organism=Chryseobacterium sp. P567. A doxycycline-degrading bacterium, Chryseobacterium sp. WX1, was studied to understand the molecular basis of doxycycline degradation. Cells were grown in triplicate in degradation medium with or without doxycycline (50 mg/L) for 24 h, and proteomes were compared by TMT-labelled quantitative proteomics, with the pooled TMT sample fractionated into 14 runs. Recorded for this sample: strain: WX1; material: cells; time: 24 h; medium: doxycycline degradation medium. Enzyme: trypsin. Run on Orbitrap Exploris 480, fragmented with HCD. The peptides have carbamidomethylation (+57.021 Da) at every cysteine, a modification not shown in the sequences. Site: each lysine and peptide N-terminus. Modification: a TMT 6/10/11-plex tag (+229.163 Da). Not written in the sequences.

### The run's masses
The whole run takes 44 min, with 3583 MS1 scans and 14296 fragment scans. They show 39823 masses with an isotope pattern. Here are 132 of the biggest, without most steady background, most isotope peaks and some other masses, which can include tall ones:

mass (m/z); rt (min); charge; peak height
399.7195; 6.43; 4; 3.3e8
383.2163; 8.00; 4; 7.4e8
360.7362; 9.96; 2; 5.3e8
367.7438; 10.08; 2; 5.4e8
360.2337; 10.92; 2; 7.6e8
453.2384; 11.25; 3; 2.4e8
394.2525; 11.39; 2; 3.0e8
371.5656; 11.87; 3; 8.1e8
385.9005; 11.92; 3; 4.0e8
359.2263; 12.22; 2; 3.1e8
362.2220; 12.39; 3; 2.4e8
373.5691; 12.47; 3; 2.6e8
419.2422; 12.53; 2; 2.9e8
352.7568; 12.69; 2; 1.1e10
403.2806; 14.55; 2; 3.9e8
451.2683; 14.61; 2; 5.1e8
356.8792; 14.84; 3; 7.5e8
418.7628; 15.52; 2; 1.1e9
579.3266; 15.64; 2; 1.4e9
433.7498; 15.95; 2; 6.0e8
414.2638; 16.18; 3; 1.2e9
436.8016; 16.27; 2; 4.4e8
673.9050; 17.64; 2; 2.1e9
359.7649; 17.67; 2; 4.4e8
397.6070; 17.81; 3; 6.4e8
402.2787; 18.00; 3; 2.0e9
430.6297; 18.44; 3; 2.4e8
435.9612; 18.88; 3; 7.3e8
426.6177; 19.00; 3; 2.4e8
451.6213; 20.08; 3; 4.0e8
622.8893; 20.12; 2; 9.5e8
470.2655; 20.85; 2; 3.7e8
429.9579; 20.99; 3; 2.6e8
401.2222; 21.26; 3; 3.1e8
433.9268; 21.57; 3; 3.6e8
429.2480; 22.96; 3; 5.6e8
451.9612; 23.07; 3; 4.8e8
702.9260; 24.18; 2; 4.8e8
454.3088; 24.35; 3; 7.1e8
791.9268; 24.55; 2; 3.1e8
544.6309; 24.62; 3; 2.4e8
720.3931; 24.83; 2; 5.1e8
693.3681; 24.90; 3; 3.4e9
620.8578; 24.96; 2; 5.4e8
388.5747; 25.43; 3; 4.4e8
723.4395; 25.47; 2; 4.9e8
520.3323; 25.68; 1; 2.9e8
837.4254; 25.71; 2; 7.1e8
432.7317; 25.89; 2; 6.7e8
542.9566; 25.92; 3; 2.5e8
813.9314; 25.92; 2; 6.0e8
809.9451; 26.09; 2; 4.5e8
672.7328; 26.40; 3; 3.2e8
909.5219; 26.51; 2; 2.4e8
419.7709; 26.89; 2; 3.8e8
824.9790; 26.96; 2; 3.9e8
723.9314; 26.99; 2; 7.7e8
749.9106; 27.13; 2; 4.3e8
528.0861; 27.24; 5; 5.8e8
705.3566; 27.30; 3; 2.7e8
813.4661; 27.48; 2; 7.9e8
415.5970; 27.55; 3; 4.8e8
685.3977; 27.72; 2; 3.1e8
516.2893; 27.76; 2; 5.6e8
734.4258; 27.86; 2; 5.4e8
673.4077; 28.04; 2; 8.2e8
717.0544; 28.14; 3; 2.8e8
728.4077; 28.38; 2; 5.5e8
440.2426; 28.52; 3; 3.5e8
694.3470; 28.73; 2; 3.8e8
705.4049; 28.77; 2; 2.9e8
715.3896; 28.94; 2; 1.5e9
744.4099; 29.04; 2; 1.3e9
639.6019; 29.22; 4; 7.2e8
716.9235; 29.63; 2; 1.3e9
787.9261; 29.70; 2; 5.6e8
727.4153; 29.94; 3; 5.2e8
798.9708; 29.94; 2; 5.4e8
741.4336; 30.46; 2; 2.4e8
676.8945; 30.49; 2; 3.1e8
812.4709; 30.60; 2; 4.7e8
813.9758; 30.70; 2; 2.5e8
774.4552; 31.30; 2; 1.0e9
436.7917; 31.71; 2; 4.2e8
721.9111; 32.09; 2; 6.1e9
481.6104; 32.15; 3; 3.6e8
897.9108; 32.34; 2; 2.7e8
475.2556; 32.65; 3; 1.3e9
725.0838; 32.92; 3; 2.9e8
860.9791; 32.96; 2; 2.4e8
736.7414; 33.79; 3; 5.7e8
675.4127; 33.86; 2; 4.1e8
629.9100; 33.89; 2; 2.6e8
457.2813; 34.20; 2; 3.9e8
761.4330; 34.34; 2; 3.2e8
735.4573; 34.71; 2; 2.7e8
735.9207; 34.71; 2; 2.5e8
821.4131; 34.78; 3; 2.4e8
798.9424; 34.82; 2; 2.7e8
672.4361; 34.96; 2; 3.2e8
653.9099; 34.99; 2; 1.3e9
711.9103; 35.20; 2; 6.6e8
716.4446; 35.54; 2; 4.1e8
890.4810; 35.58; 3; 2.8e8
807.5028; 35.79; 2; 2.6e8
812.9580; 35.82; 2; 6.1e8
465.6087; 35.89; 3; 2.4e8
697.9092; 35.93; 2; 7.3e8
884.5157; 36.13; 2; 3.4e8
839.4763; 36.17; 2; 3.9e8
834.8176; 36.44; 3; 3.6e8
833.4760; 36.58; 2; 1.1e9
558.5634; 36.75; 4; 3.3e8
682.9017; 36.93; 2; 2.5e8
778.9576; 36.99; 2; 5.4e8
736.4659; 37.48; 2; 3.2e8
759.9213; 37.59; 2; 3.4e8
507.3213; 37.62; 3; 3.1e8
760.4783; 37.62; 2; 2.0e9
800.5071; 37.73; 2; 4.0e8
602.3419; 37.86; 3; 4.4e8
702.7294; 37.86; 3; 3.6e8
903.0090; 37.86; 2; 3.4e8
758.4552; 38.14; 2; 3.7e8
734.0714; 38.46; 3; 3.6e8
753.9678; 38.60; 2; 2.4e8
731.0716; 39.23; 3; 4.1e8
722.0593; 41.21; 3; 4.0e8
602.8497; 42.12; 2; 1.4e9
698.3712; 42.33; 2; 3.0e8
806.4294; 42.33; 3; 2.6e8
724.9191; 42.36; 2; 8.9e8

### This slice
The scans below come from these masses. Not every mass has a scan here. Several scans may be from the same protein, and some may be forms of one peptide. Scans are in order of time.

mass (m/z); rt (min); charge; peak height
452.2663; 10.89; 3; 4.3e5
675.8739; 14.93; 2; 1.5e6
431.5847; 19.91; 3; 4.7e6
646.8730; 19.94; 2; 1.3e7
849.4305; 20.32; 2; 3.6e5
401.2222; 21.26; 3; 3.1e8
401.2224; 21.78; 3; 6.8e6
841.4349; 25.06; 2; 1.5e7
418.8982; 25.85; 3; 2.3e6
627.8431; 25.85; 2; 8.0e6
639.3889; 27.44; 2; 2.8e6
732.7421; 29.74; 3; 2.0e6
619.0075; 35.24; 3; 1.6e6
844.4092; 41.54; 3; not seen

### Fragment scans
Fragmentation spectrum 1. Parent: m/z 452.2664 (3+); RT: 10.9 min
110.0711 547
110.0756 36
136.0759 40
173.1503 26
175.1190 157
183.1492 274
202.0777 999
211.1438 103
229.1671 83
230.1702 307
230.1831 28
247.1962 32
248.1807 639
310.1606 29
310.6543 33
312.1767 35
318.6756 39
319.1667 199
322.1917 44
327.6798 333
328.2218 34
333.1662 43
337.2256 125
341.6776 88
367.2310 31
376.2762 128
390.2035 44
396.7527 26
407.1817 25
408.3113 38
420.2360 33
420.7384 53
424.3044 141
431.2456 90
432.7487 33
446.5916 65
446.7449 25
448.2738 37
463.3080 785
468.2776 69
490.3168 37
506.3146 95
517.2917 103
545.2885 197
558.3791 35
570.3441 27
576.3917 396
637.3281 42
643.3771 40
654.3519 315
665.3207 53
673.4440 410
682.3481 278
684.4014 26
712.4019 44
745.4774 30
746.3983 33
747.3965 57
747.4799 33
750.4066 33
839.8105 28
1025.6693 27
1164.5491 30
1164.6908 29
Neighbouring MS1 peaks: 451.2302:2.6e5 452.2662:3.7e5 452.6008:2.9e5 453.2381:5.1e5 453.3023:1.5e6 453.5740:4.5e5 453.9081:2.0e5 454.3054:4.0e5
Annotated peaks:
y1 +K: 376.28
y2 +S: 463.31
y3 +L: 576.39
y4 +P: 673.44
y4^2+: 337.23
b2 +NS: 431.25
b3 +N: 545.29
b4 +H: 682.35
b4^2+: 341.68
b5^2+ +P: 390.20
b6^2+ +L: 446.74
y3-18: 558.38
y4-18^2+: 328.22
y5-18^2+: 396.75
b4-17: 665.32
b4-17^2+: 333.17
a3: 517.29
a4: 654.35
p-17^3+: 446.59
internal PL-28: 183.15
internal PL: 211.14
Imm-H: 110.07
intact tag: 230.17
Shortlist: {"NSNHPLSK": 0.99}
Protein: HAD family hydrolase (EG352_13680, A0AAD0YY06, Chryseobacterium indologenes)

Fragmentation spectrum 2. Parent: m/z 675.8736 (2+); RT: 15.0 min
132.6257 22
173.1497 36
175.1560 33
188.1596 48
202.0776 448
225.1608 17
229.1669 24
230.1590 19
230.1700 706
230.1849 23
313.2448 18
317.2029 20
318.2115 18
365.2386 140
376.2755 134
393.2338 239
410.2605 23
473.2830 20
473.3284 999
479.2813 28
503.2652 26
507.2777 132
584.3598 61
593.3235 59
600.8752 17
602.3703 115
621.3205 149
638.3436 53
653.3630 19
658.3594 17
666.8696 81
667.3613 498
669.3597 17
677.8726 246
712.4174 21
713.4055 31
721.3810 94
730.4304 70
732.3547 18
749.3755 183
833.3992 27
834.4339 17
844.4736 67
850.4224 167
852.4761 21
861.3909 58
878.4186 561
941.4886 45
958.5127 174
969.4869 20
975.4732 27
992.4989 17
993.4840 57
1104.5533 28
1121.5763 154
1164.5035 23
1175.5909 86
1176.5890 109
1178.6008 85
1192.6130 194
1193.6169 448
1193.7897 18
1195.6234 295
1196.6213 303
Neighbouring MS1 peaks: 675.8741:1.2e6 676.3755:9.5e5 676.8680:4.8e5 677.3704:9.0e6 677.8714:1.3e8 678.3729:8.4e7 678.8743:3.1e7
Annotated peaks:
y1 +K: 376.28
y2 +P: 473.33
y3 +E: 602.37
y4 +Q: 730.43
y5 +N: 844.47
y6 +N: 958.51
b1 +Y: 393.23
b2 +N: 507.28
b3 +N: 621.32
b4 +Q: 749.38
b5 +E: 878.42
b6 +P: 975.47
y3-18: 584.36
y4-18: 712.42
y4-17: 713.41
y6-17: 941.49
b4-17: 732.35
b5-17: 861.39
a1: 365.24
a2: 479.28
a3: 593.32
a4: 721.38
a5: 850.42
p-18^2+: 666.87
p-17^2+: 667.36
intact tag: 230.17
Shortlist: {"YNNQEPK": 0.99}
Protein: HAD family hydrolase (EG352_13680, A0AAD0YY06, Chryseobacterium indologenes)

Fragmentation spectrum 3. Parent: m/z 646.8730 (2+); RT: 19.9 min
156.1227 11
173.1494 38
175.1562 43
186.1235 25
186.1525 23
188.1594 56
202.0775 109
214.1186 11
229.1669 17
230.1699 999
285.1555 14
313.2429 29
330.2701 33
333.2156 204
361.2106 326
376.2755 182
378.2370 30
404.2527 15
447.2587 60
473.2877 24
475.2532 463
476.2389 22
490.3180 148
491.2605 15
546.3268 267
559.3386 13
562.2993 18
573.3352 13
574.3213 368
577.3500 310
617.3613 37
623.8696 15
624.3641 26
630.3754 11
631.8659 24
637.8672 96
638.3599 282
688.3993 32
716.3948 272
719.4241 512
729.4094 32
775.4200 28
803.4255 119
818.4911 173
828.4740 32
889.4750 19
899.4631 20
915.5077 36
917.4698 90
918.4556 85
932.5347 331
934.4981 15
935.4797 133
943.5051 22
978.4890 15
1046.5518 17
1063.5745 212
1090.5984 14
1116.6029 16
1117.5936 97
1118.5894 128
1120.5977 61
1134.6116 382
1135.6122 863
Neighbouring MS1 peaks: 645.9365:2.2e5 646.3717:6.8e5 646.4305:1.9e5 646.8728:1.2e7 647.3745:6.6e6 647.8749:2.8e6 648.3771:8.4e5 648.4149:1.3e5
Annotated peaks:
y1 +K: 376.28
y2 +N: 490.32
y3 +S: 577.35
y5 +AA: 719.42
y6 +V: 818.49
y7 +N: 932.53
b1 +M: 361.21
b2 +N: 475.25
b3 +V: 574.32
b5 +AA: 716.39
b6 +S: 803.43
b7 +N: 917.47
y2-17: 473.29
y3-18: 559.34
y4-18: 630.38
y7-17: 915.51
b7-18: 899.46
a1: 333.22
a2: 447.26
a3: 546.33
a5: 688.40
a7: 889.48
p-18^2+: 637.87
p-17^2+: 638.36
internal NV-28: 186.12
internal NV: 214.12
internal NVA: 285.16
intact tag: 230.17
Shortlist: {"MNVAASNK": 0.85}
Protein: DNA polymerase III subunit delta (EG352_08930, A0A5R9PJ83, Chryseobacterium indologenes)

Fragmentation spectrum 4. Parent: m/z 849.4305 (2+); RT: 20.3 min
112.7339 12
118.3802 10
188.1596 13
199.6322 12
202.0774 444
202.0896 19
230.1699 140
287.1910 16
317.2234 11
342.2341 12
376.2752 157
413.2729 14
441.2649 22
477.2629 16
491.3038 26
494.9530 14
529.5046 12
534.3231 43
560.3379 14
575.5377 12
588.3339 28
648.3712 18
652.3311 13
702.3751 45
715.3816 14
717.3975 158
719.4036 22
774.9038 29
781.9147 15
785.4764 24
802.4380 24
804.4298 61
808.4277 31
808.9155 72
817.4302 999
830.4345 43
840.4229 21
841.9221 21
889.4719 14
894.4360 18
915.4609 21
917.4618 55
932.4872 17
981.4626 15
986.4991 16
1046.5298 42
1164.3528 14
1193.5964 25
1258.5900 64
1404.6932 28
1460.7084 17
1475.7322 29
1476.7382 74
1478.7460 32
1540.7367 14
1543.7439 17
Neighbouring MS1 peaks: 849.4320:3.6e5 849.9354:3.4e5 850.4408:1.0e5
Annotated peaks:
y1 +K: 376.28
y2 +D: 491.30
y4 +PE: 717.40
y5 +S: 804.43
y6 +Q: 932.49
y7 +N: 1046.53
y8 +F: 1193.60
b1 +G: 287.19
b4 +M[+15.9949]AF: 652.33
b6 +NQ: 894.44
b7 +S: 981.46
y6-17: 915.46
b3-64: 441.26
b4-64: 588.33
b5-64: 702.38
b6-64: 830.43
b7-64: 917.46
b10-64: 1258.59
p-64^2+: 817.43
p-18^2+: 840.42
intact tag: 230.17
Shortlist: {"GM[+15.9949]AFNQSPEDK": 0.99}
Protein: HAD family hydrolase (EG352_13680, A0AAD0YY06, Chryseobacterium indologenes)

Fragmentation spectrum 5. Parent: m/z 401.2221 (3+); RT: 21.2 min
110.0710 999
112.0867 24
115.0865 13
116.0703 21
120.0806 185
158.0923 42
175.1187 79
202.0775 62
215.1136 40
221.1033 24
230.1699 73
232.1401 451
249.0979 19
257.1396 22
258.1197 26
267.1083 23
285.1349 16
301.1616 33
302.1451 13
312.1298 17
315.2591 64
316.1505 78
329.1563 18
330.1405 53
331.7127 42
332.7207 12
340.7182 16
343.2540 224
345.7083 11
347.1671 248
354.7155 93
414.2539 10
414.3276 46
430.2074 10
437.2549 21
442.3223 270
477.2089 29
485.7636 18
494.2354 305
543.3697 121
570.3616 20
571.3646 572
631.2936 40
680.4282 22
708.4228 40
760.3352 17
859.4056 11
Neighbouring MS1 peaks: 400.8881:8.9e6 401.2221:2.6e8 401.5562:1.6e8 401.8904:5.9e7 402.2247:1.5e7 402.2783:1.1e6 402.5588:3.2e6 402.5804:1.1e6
Annotated peaks:
y1 +R: 175.12
y2 +G: 232.14
y3 +N[+0.9840]: 347.17
y4 +F: 494.24
y5 +H: 631.29
y5^2+: 316.15
y6 +E: 760.34
y7 +V: 859.41
y7^2+: 430.21
b1 +L: 343.25
b2 +V: 442.32
b3 +E: 571.36
b4 +H: 708.42
b4^2+: 354.72
b6^2+ +FN[+0.9840]: 485.76
y1-17: 158.09
y2-17: 215.11
y3-18: 329.16
y3-17: 330.14
y4-17: 477.21
b4-18^2+: 345.71
a1: 315.26
a2: 414.33
a3: 543.37
a4: 680.43
internal EH-18: 249.10
internal HF-28: 257.14
internal EH: 267.11
internal HF: 285.13
Imm-H: 110.07
Imm-R-17: 112.09
Imm-F: 120.08
intact tag: 230.17
Shortlist: {"LVEHFN[+0.9840]GR": 0.99}
Protein: 2Fe-2S iron-sulfur cluster binding domain-containing protein (EU348_20020, A0A411DSN3, Chryseobacterium indologenes)

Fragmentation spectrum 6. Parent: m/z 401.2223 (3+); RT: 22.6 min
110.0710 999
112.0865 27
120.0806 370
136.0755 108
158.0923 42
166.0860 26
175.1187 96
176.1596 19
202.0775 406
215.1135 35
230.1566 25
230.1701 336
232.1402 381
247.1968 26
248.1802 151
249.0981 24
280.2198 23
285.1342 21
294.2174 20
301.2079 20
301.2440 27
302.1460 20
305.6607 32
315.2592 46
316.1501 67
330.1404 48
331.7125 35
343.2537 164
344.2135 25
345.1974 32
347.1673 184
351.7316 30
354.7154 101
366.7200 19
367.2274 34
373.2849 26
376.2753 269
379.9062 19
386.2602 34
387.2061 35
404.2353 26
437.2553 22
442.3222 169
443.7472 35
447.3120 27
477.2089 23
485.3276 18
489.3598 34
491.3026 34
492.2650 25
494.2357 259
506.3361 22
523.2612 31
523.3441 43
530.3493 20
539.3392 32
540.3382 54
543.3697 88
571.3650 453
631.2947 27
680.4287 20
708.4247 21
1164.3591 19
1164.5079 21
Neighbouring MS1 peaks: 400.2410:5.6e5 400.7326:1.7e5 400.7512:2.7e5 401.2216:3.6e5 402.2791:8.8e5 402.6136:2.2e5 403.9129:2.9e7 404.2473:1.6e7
Same precursor as scan 5. Recurring here: that scan's b4, b4^2+, y1, y2, y3, y4, y5 and y5^2+.
Annotated peaks:
y1 +R: 175.12
y2 +G: 232.14
y3 +N[+0.9840]: 347.17
y4 +F: 494.24
y5 +H: 631.29
y5^2+: 316.15
b1 +L: 343.25
b2 +V: 442.32
b3 +E: 571.37
b4 +H: 708.42
b4^2+: 354.72
y1-17: 158.09
y2-17: 215.11
y3-17: 330.14
y4-17: 477.21
a1: 315.26
a3: 543.37
a4: 680.43
internal HF: 285.13
Imm-H: 110.07
Imm-R-17: 112.09
Imm-F: 120.08
intact tag: 230.17
Shortlist: {"LVEHFN[+0.9840]GR": 0.99}
Protein: 2Fe-2S iron-sulfur cluster binding domain-containing protein (EU348_20020, A0A411DSN3, Chryseobacterium indologenes)

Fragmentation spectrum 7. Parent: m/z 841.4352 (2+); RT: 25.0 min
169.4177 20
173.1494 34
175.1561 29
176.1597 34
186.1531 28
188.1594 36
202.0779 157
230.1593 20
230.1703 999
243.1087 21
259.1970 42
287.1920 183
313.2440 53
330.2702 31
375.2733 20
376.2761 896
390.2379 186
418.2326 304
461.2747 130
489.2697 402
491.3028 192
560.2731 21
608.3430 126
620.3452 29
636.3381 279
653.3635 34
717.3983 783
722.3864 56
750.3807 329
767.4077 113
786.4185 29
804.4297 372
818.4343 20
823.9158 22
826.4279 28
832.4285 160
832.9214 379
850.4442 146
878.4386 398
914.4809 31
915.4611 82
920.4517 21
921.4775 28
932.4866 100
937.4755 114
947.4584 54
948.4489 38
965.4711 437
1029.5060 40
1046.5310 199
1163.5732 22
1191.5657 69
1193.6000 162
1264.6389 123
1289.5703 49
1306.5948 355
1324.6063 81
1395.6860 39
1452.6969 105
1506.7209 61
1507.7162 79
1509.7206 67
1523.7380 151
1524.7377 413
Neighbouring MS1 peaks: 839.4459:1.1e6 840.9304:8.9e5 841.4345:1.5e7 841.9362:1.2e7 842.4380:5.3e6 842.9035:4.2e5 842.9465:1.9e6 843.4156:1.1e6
Relative to scan 4, this peptide measures about 15.99 Da lighter. Recurring here: that scan's b1, y1, y2, y4, y5, y6, y7 and y8. Shifted by that mass: scan 4's b4 to 636.34, b6 to 878.44, b7 to 965.47.
Annotated peaks:
y1 +K: 376.28
y2 +D: 491.30
y3 +E: 620.35
y4 +P: 717.40
y5 +S: 804.43
y6 +Q: 932.49
y7 +N: 1046.53
y8 +F: 1193.60
y9 +A: 1264.64
y10 +M: 1395.69
b1 +G: 287.19
b2 +M: 418.23
b3 +A: 489.27
b4 +F: 636.34
b5 +N: 750.38
b6 +Q: 878.44
b7 +S: 965.47
b9 +PE: 1191.57
b10 +D: 1306.59
y5-18: 786.42
y6-18: 914.48
y6-17: 915.46
y7-17: 1029.51
b7-18: 947.46
b7-17: 948.45
b10-17: 1289.57
a1: 259.20
a2: 390.24
a3: 461.27
a4: 608.34
a5: 722.39
a6: 850.44
a7: 937.48
a9: 1163.57
p-18^2+: 832.43
p-17^2+: 832.92
internal NQ: 243.11
intact tag: 230.17
Shortlist: {"GMAFNQSPEDK": 0.99}
Protein: HAD family hydrolase (EG352_13680, A0AAD0YY06, Chryseobacterium indologenes)

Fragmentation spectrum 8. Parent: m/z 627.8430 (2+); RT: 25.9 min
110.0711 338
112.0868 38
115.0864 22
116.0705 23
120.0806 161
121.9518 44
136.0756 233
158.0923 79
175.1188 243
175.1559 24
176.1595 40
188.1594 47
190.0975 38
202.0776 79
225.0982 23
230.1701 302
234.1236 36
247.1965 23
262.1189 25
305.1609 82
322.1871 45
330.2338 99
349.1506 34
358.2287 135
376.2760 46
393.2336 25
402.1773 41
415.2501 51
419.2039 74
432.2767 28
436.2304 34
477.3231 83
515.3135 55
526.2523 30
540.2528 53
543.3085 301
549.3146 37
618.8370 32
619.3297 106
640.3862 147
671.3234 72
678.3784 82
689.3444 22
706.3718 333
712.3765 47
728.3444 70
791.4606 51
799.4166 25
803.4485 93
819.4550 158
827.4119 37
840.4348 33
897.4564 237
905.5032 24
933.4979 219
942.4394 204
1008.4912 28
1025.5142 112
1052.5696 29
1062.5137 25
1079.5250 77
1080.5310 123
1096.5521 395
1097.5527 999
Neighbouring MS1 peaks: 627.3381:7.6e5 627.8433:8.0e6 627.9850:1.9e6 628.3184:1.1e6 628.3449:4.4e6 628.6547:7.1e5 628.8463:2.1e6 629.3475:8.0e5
Annotated peaks:
y1 +R: 175.12
y2 +F: 322.19
y3 +N: 436.23
y4 +L: 549.31
y5 +Y: 712.38
y6 +Q: 840.43
y7 +G: 897.46
b1 +Q: 358.23
b2 +G: 415.25
b3 +Q: 543.31
b4 +Y: 706.37
b5 +L: 819.46
b6 +N: 933.50
y1-17: 158.09
y2-17: 305.16
y3-17: 419.20
b4-17: 689.34
a1: 330.23
a3: 515.31
a4: 678.38
a5: 791.46
a6: 905.50
p-18^2+: 618.84
p-17^2+: 619.33
internal NF-28: 234.12
internal NF: 262.12
internal GQY: 349.15
Imm-R-17: 112.09
Imm-F: 120.08
Imm-Y: 136.08
intact tag: 230.17
Shortlist: {"QGQYLNFR": 0.99}
Protein: 2Fe-2S iron-sulfur cluster binding domain-containing protein (EU348_20020, A0A411DSN3, Chryseobacterium indologenes)

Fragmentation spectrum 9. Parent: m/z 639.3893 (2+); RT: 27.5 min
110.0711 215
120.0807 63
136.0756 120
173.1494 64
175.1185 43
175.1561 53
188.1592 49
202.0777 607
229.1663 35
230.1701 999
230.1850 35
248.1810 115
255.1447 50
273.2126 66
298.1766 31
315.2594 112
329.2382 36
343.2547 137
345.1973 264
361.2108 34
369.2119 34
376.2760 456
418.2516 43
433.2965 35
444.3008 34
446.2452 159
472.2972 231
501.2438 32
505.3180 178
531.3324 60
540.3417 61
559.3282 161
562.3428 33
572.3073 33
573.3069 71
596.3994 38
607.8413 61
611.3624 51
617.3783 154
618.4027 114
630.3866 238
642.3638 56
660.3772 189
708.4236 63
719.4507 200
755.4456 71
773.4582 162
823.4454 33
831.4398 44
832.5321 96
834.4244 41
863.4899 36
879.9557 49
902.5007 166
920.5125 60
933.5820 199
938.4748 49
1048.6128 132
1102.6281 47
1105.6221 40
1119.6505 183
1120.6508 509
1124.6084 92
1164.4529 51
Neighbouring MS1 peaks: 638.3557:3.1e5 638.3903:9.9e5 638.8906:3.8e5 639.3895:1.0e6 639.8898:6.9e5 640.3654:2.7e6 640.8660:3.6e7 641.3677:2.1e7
Annotated peaks:
y1 +K: 376.28
y2 +E: 505.32
y3 +I: 618.40
y4 +T: 719.45
y5 +L: 832.53
y6 +T: 933.58
b1 +D: 345.20
b2 +T: 446.25
b3 +L: 559.33
b4 +T: 660.38
b5 +I: 773.46
b6 +E: 902.50
b4-18: 642.36
b5-18: 755.45
a2: 418.25
a3: 531.33
p-18^2+: 630.39
intact tag: 230.17
Shortlist: {"DTLTIEK": 0.60, "DTITLEK": 0.30}
Protein: HAD family hydrolase (EG352_13680, A0AAD0YY06, Chryseobacterium indologenes)

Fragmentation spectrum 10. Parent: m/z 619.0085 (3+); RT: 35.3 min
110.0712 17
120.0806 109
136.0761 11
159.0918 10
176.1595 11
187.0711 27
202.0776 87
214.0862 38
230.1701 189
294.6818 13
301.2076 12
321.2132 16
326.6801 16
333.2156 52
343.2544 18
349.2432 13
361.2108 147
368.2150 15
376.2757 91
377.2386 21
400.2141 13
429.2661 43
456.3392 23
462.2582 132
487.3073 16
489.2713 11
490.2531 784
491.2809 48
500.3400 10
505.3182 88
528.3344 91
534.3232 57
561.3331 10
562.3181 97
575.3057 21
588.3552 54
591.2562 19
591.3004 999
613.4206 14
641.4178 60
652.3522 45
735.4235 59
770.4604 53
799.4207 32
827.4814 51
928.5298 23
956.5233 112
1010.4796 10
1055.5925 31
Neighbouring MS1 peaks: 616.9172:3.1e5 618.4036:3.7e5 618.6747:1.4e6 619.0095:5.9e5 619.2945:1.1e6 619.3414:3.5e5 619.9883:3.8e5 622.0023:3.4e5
Annotated peaks:
y1 +K: 376.28
y2 +E: 505.32
y3 +M[+15.9949]: 652.35
y3^2+: 326.68
y4 +F: 799.42
y4^2+: 400.21
b1 +A: 301.21
b2 +Q: 429.27
b3 +V: 528.33
b4 +L: 641.42
b5 +E: 770.46
b6 +G: 827.48
b7 +E: 956.52
b8 +V: 1055.59
y2-18: 487.31
y3-64: 588.36
y3-64^2+: 294.68
y4-64: 735.42
y4-64^2+: 368.22
a3: 500.34
a4: 613.42
a7: 928.53
Imm-F: 120.08
intact tag: 230.17
Shortlist: {"AQVLEGEVFM[+15.9949]EK as its M+1 isotope": 0.99}
Protein: 2Fe-2S iron-sulfur cluster binding domain-containing protein (EU348_20020, A0A411DSN3, Chryseobacterium indologenes)

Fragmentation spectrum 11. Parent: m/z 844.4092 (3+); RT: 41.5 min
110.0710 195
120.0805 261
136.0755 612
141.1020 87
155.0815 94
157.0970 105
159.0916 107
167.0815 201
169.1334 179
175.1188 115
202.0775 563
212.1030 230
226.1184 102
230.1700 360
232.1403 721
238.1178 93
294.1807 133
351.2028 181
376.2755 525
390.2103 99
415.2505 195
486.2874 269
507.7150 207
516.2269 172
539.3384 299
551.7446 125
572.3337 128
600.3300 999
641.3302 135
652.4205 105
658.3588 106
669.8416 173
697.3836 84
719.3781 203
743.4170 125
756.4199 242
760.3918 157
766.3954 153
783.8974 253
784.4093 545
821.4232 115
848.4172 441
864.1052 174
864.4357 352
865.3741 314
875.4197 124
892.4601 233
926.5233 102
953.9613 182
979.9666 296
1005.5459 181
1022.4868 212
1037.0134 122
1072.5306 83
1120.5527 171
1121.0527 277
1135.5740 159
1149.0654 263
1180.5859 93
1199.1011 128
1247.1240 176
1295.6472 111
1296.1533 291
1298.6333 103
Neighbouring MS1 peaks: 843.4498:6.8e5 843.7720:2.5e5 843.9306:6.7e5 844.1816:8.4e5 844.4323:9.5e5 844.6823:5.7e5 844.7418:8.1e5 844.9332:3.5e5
Annotated peaks:
y1 +R: 175.12
y3 +SQ: 390.21
y6 +QEL: 760.39
y7 +D: 875.42
y8 +F: 1022.49
y9 +L: 1135.57
y10 +Y: 1298.63
b5: 865.37
Imm-F: 120.08
Imm-Y: 136.08
intact tag: 230.17
Shortlist: {"M[+15.9949]VCDNPSALYLFDQELSQR": 0.90}
Protein: Ferritin (EG352_17660, A0AAD1DX14, Chryseobacterium indologenes)

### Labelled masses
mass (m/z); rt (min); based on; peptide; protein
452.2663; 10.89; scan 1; NSNHPLSK; HAD family hydrolase (A0AAD0YY06)
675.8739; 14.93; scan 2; YNNQEPK; HAD family hydrolase (A0AAD0YY06)
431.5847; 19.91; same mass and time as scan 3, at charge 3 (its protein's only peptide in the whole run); MNVAASNK; DNA polymerase III subunit delta (A0A5R9PJ83) (rests on one peptide)
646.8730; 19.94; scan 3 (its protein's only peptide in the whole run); MNVAASNK; DNA polymerase III subunit delta (A0A5R9PJ83) (rests on one peptide)
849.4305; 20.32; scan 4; GM[+15.9949]AFNQSPEDK; HAD family hydrolase (A0AAD0YY06)
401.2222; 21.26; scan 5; LVEHFN[+0.9840]GR; 2Fe-2S iron-sulfur cluster binding domain-containing protein (A0A411DSN3)
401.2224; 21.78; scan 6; LVEHFN[+0.9840]GR; 2Fe-2S iron-sulfur cluster binding domain-containing protein (A0A411DSN3)
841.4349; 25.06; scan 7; GMAFNQSPEDK; HAD family hydrolase (A0AAD0YY06)
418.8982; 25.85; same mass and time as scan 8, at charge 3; QGQYLNFR; 2Fe-2S iron-sulfur cluster binding domain-containing protein (A0A411DSN3)
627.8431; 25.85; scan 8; QGQYLNFR; 2Fe-2S iron-sulfur cluster binding domain-containing protein (A0A411DSN3)
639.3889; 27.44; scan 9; DTLTIEK (I or L uncertain); HAD family hydrolase (A0AAD0YY06)
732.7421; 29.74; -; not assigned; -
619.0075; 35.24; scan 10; AQVLEGEVFM[+15.9949]EK as its M+1 isotope; 2Fe-2S iron-sulfur cluster binding domain-containing protein (A0A411DSN3)
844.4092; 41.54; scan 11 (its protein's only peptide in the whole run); M[+15.9949]VCDNPSALYLFDQELSQR; Ferritin (A0AAD1DX14) (rests on one peptide)

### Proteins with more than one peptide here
- Scans 1, 2, 4, 7 and 9: 4 peptides of HAD family hydrolase (EG352_13680, A0AAD0YY06, Chryseobacterium indologenes). These scans cover residues 482-488, 532-539, 581-587 and 650-660 of its 792 residues.
- Scans 5, 6, 8 and 10: 3 peptides of 2Fe-2S iron-sulfur cluster binding domain-containing protein (EU348_20020, A0A411DSN3, Chryseobacterium indologenes). These scans cover residues 38-45, 166-173 and 318-329 of its 361 residues.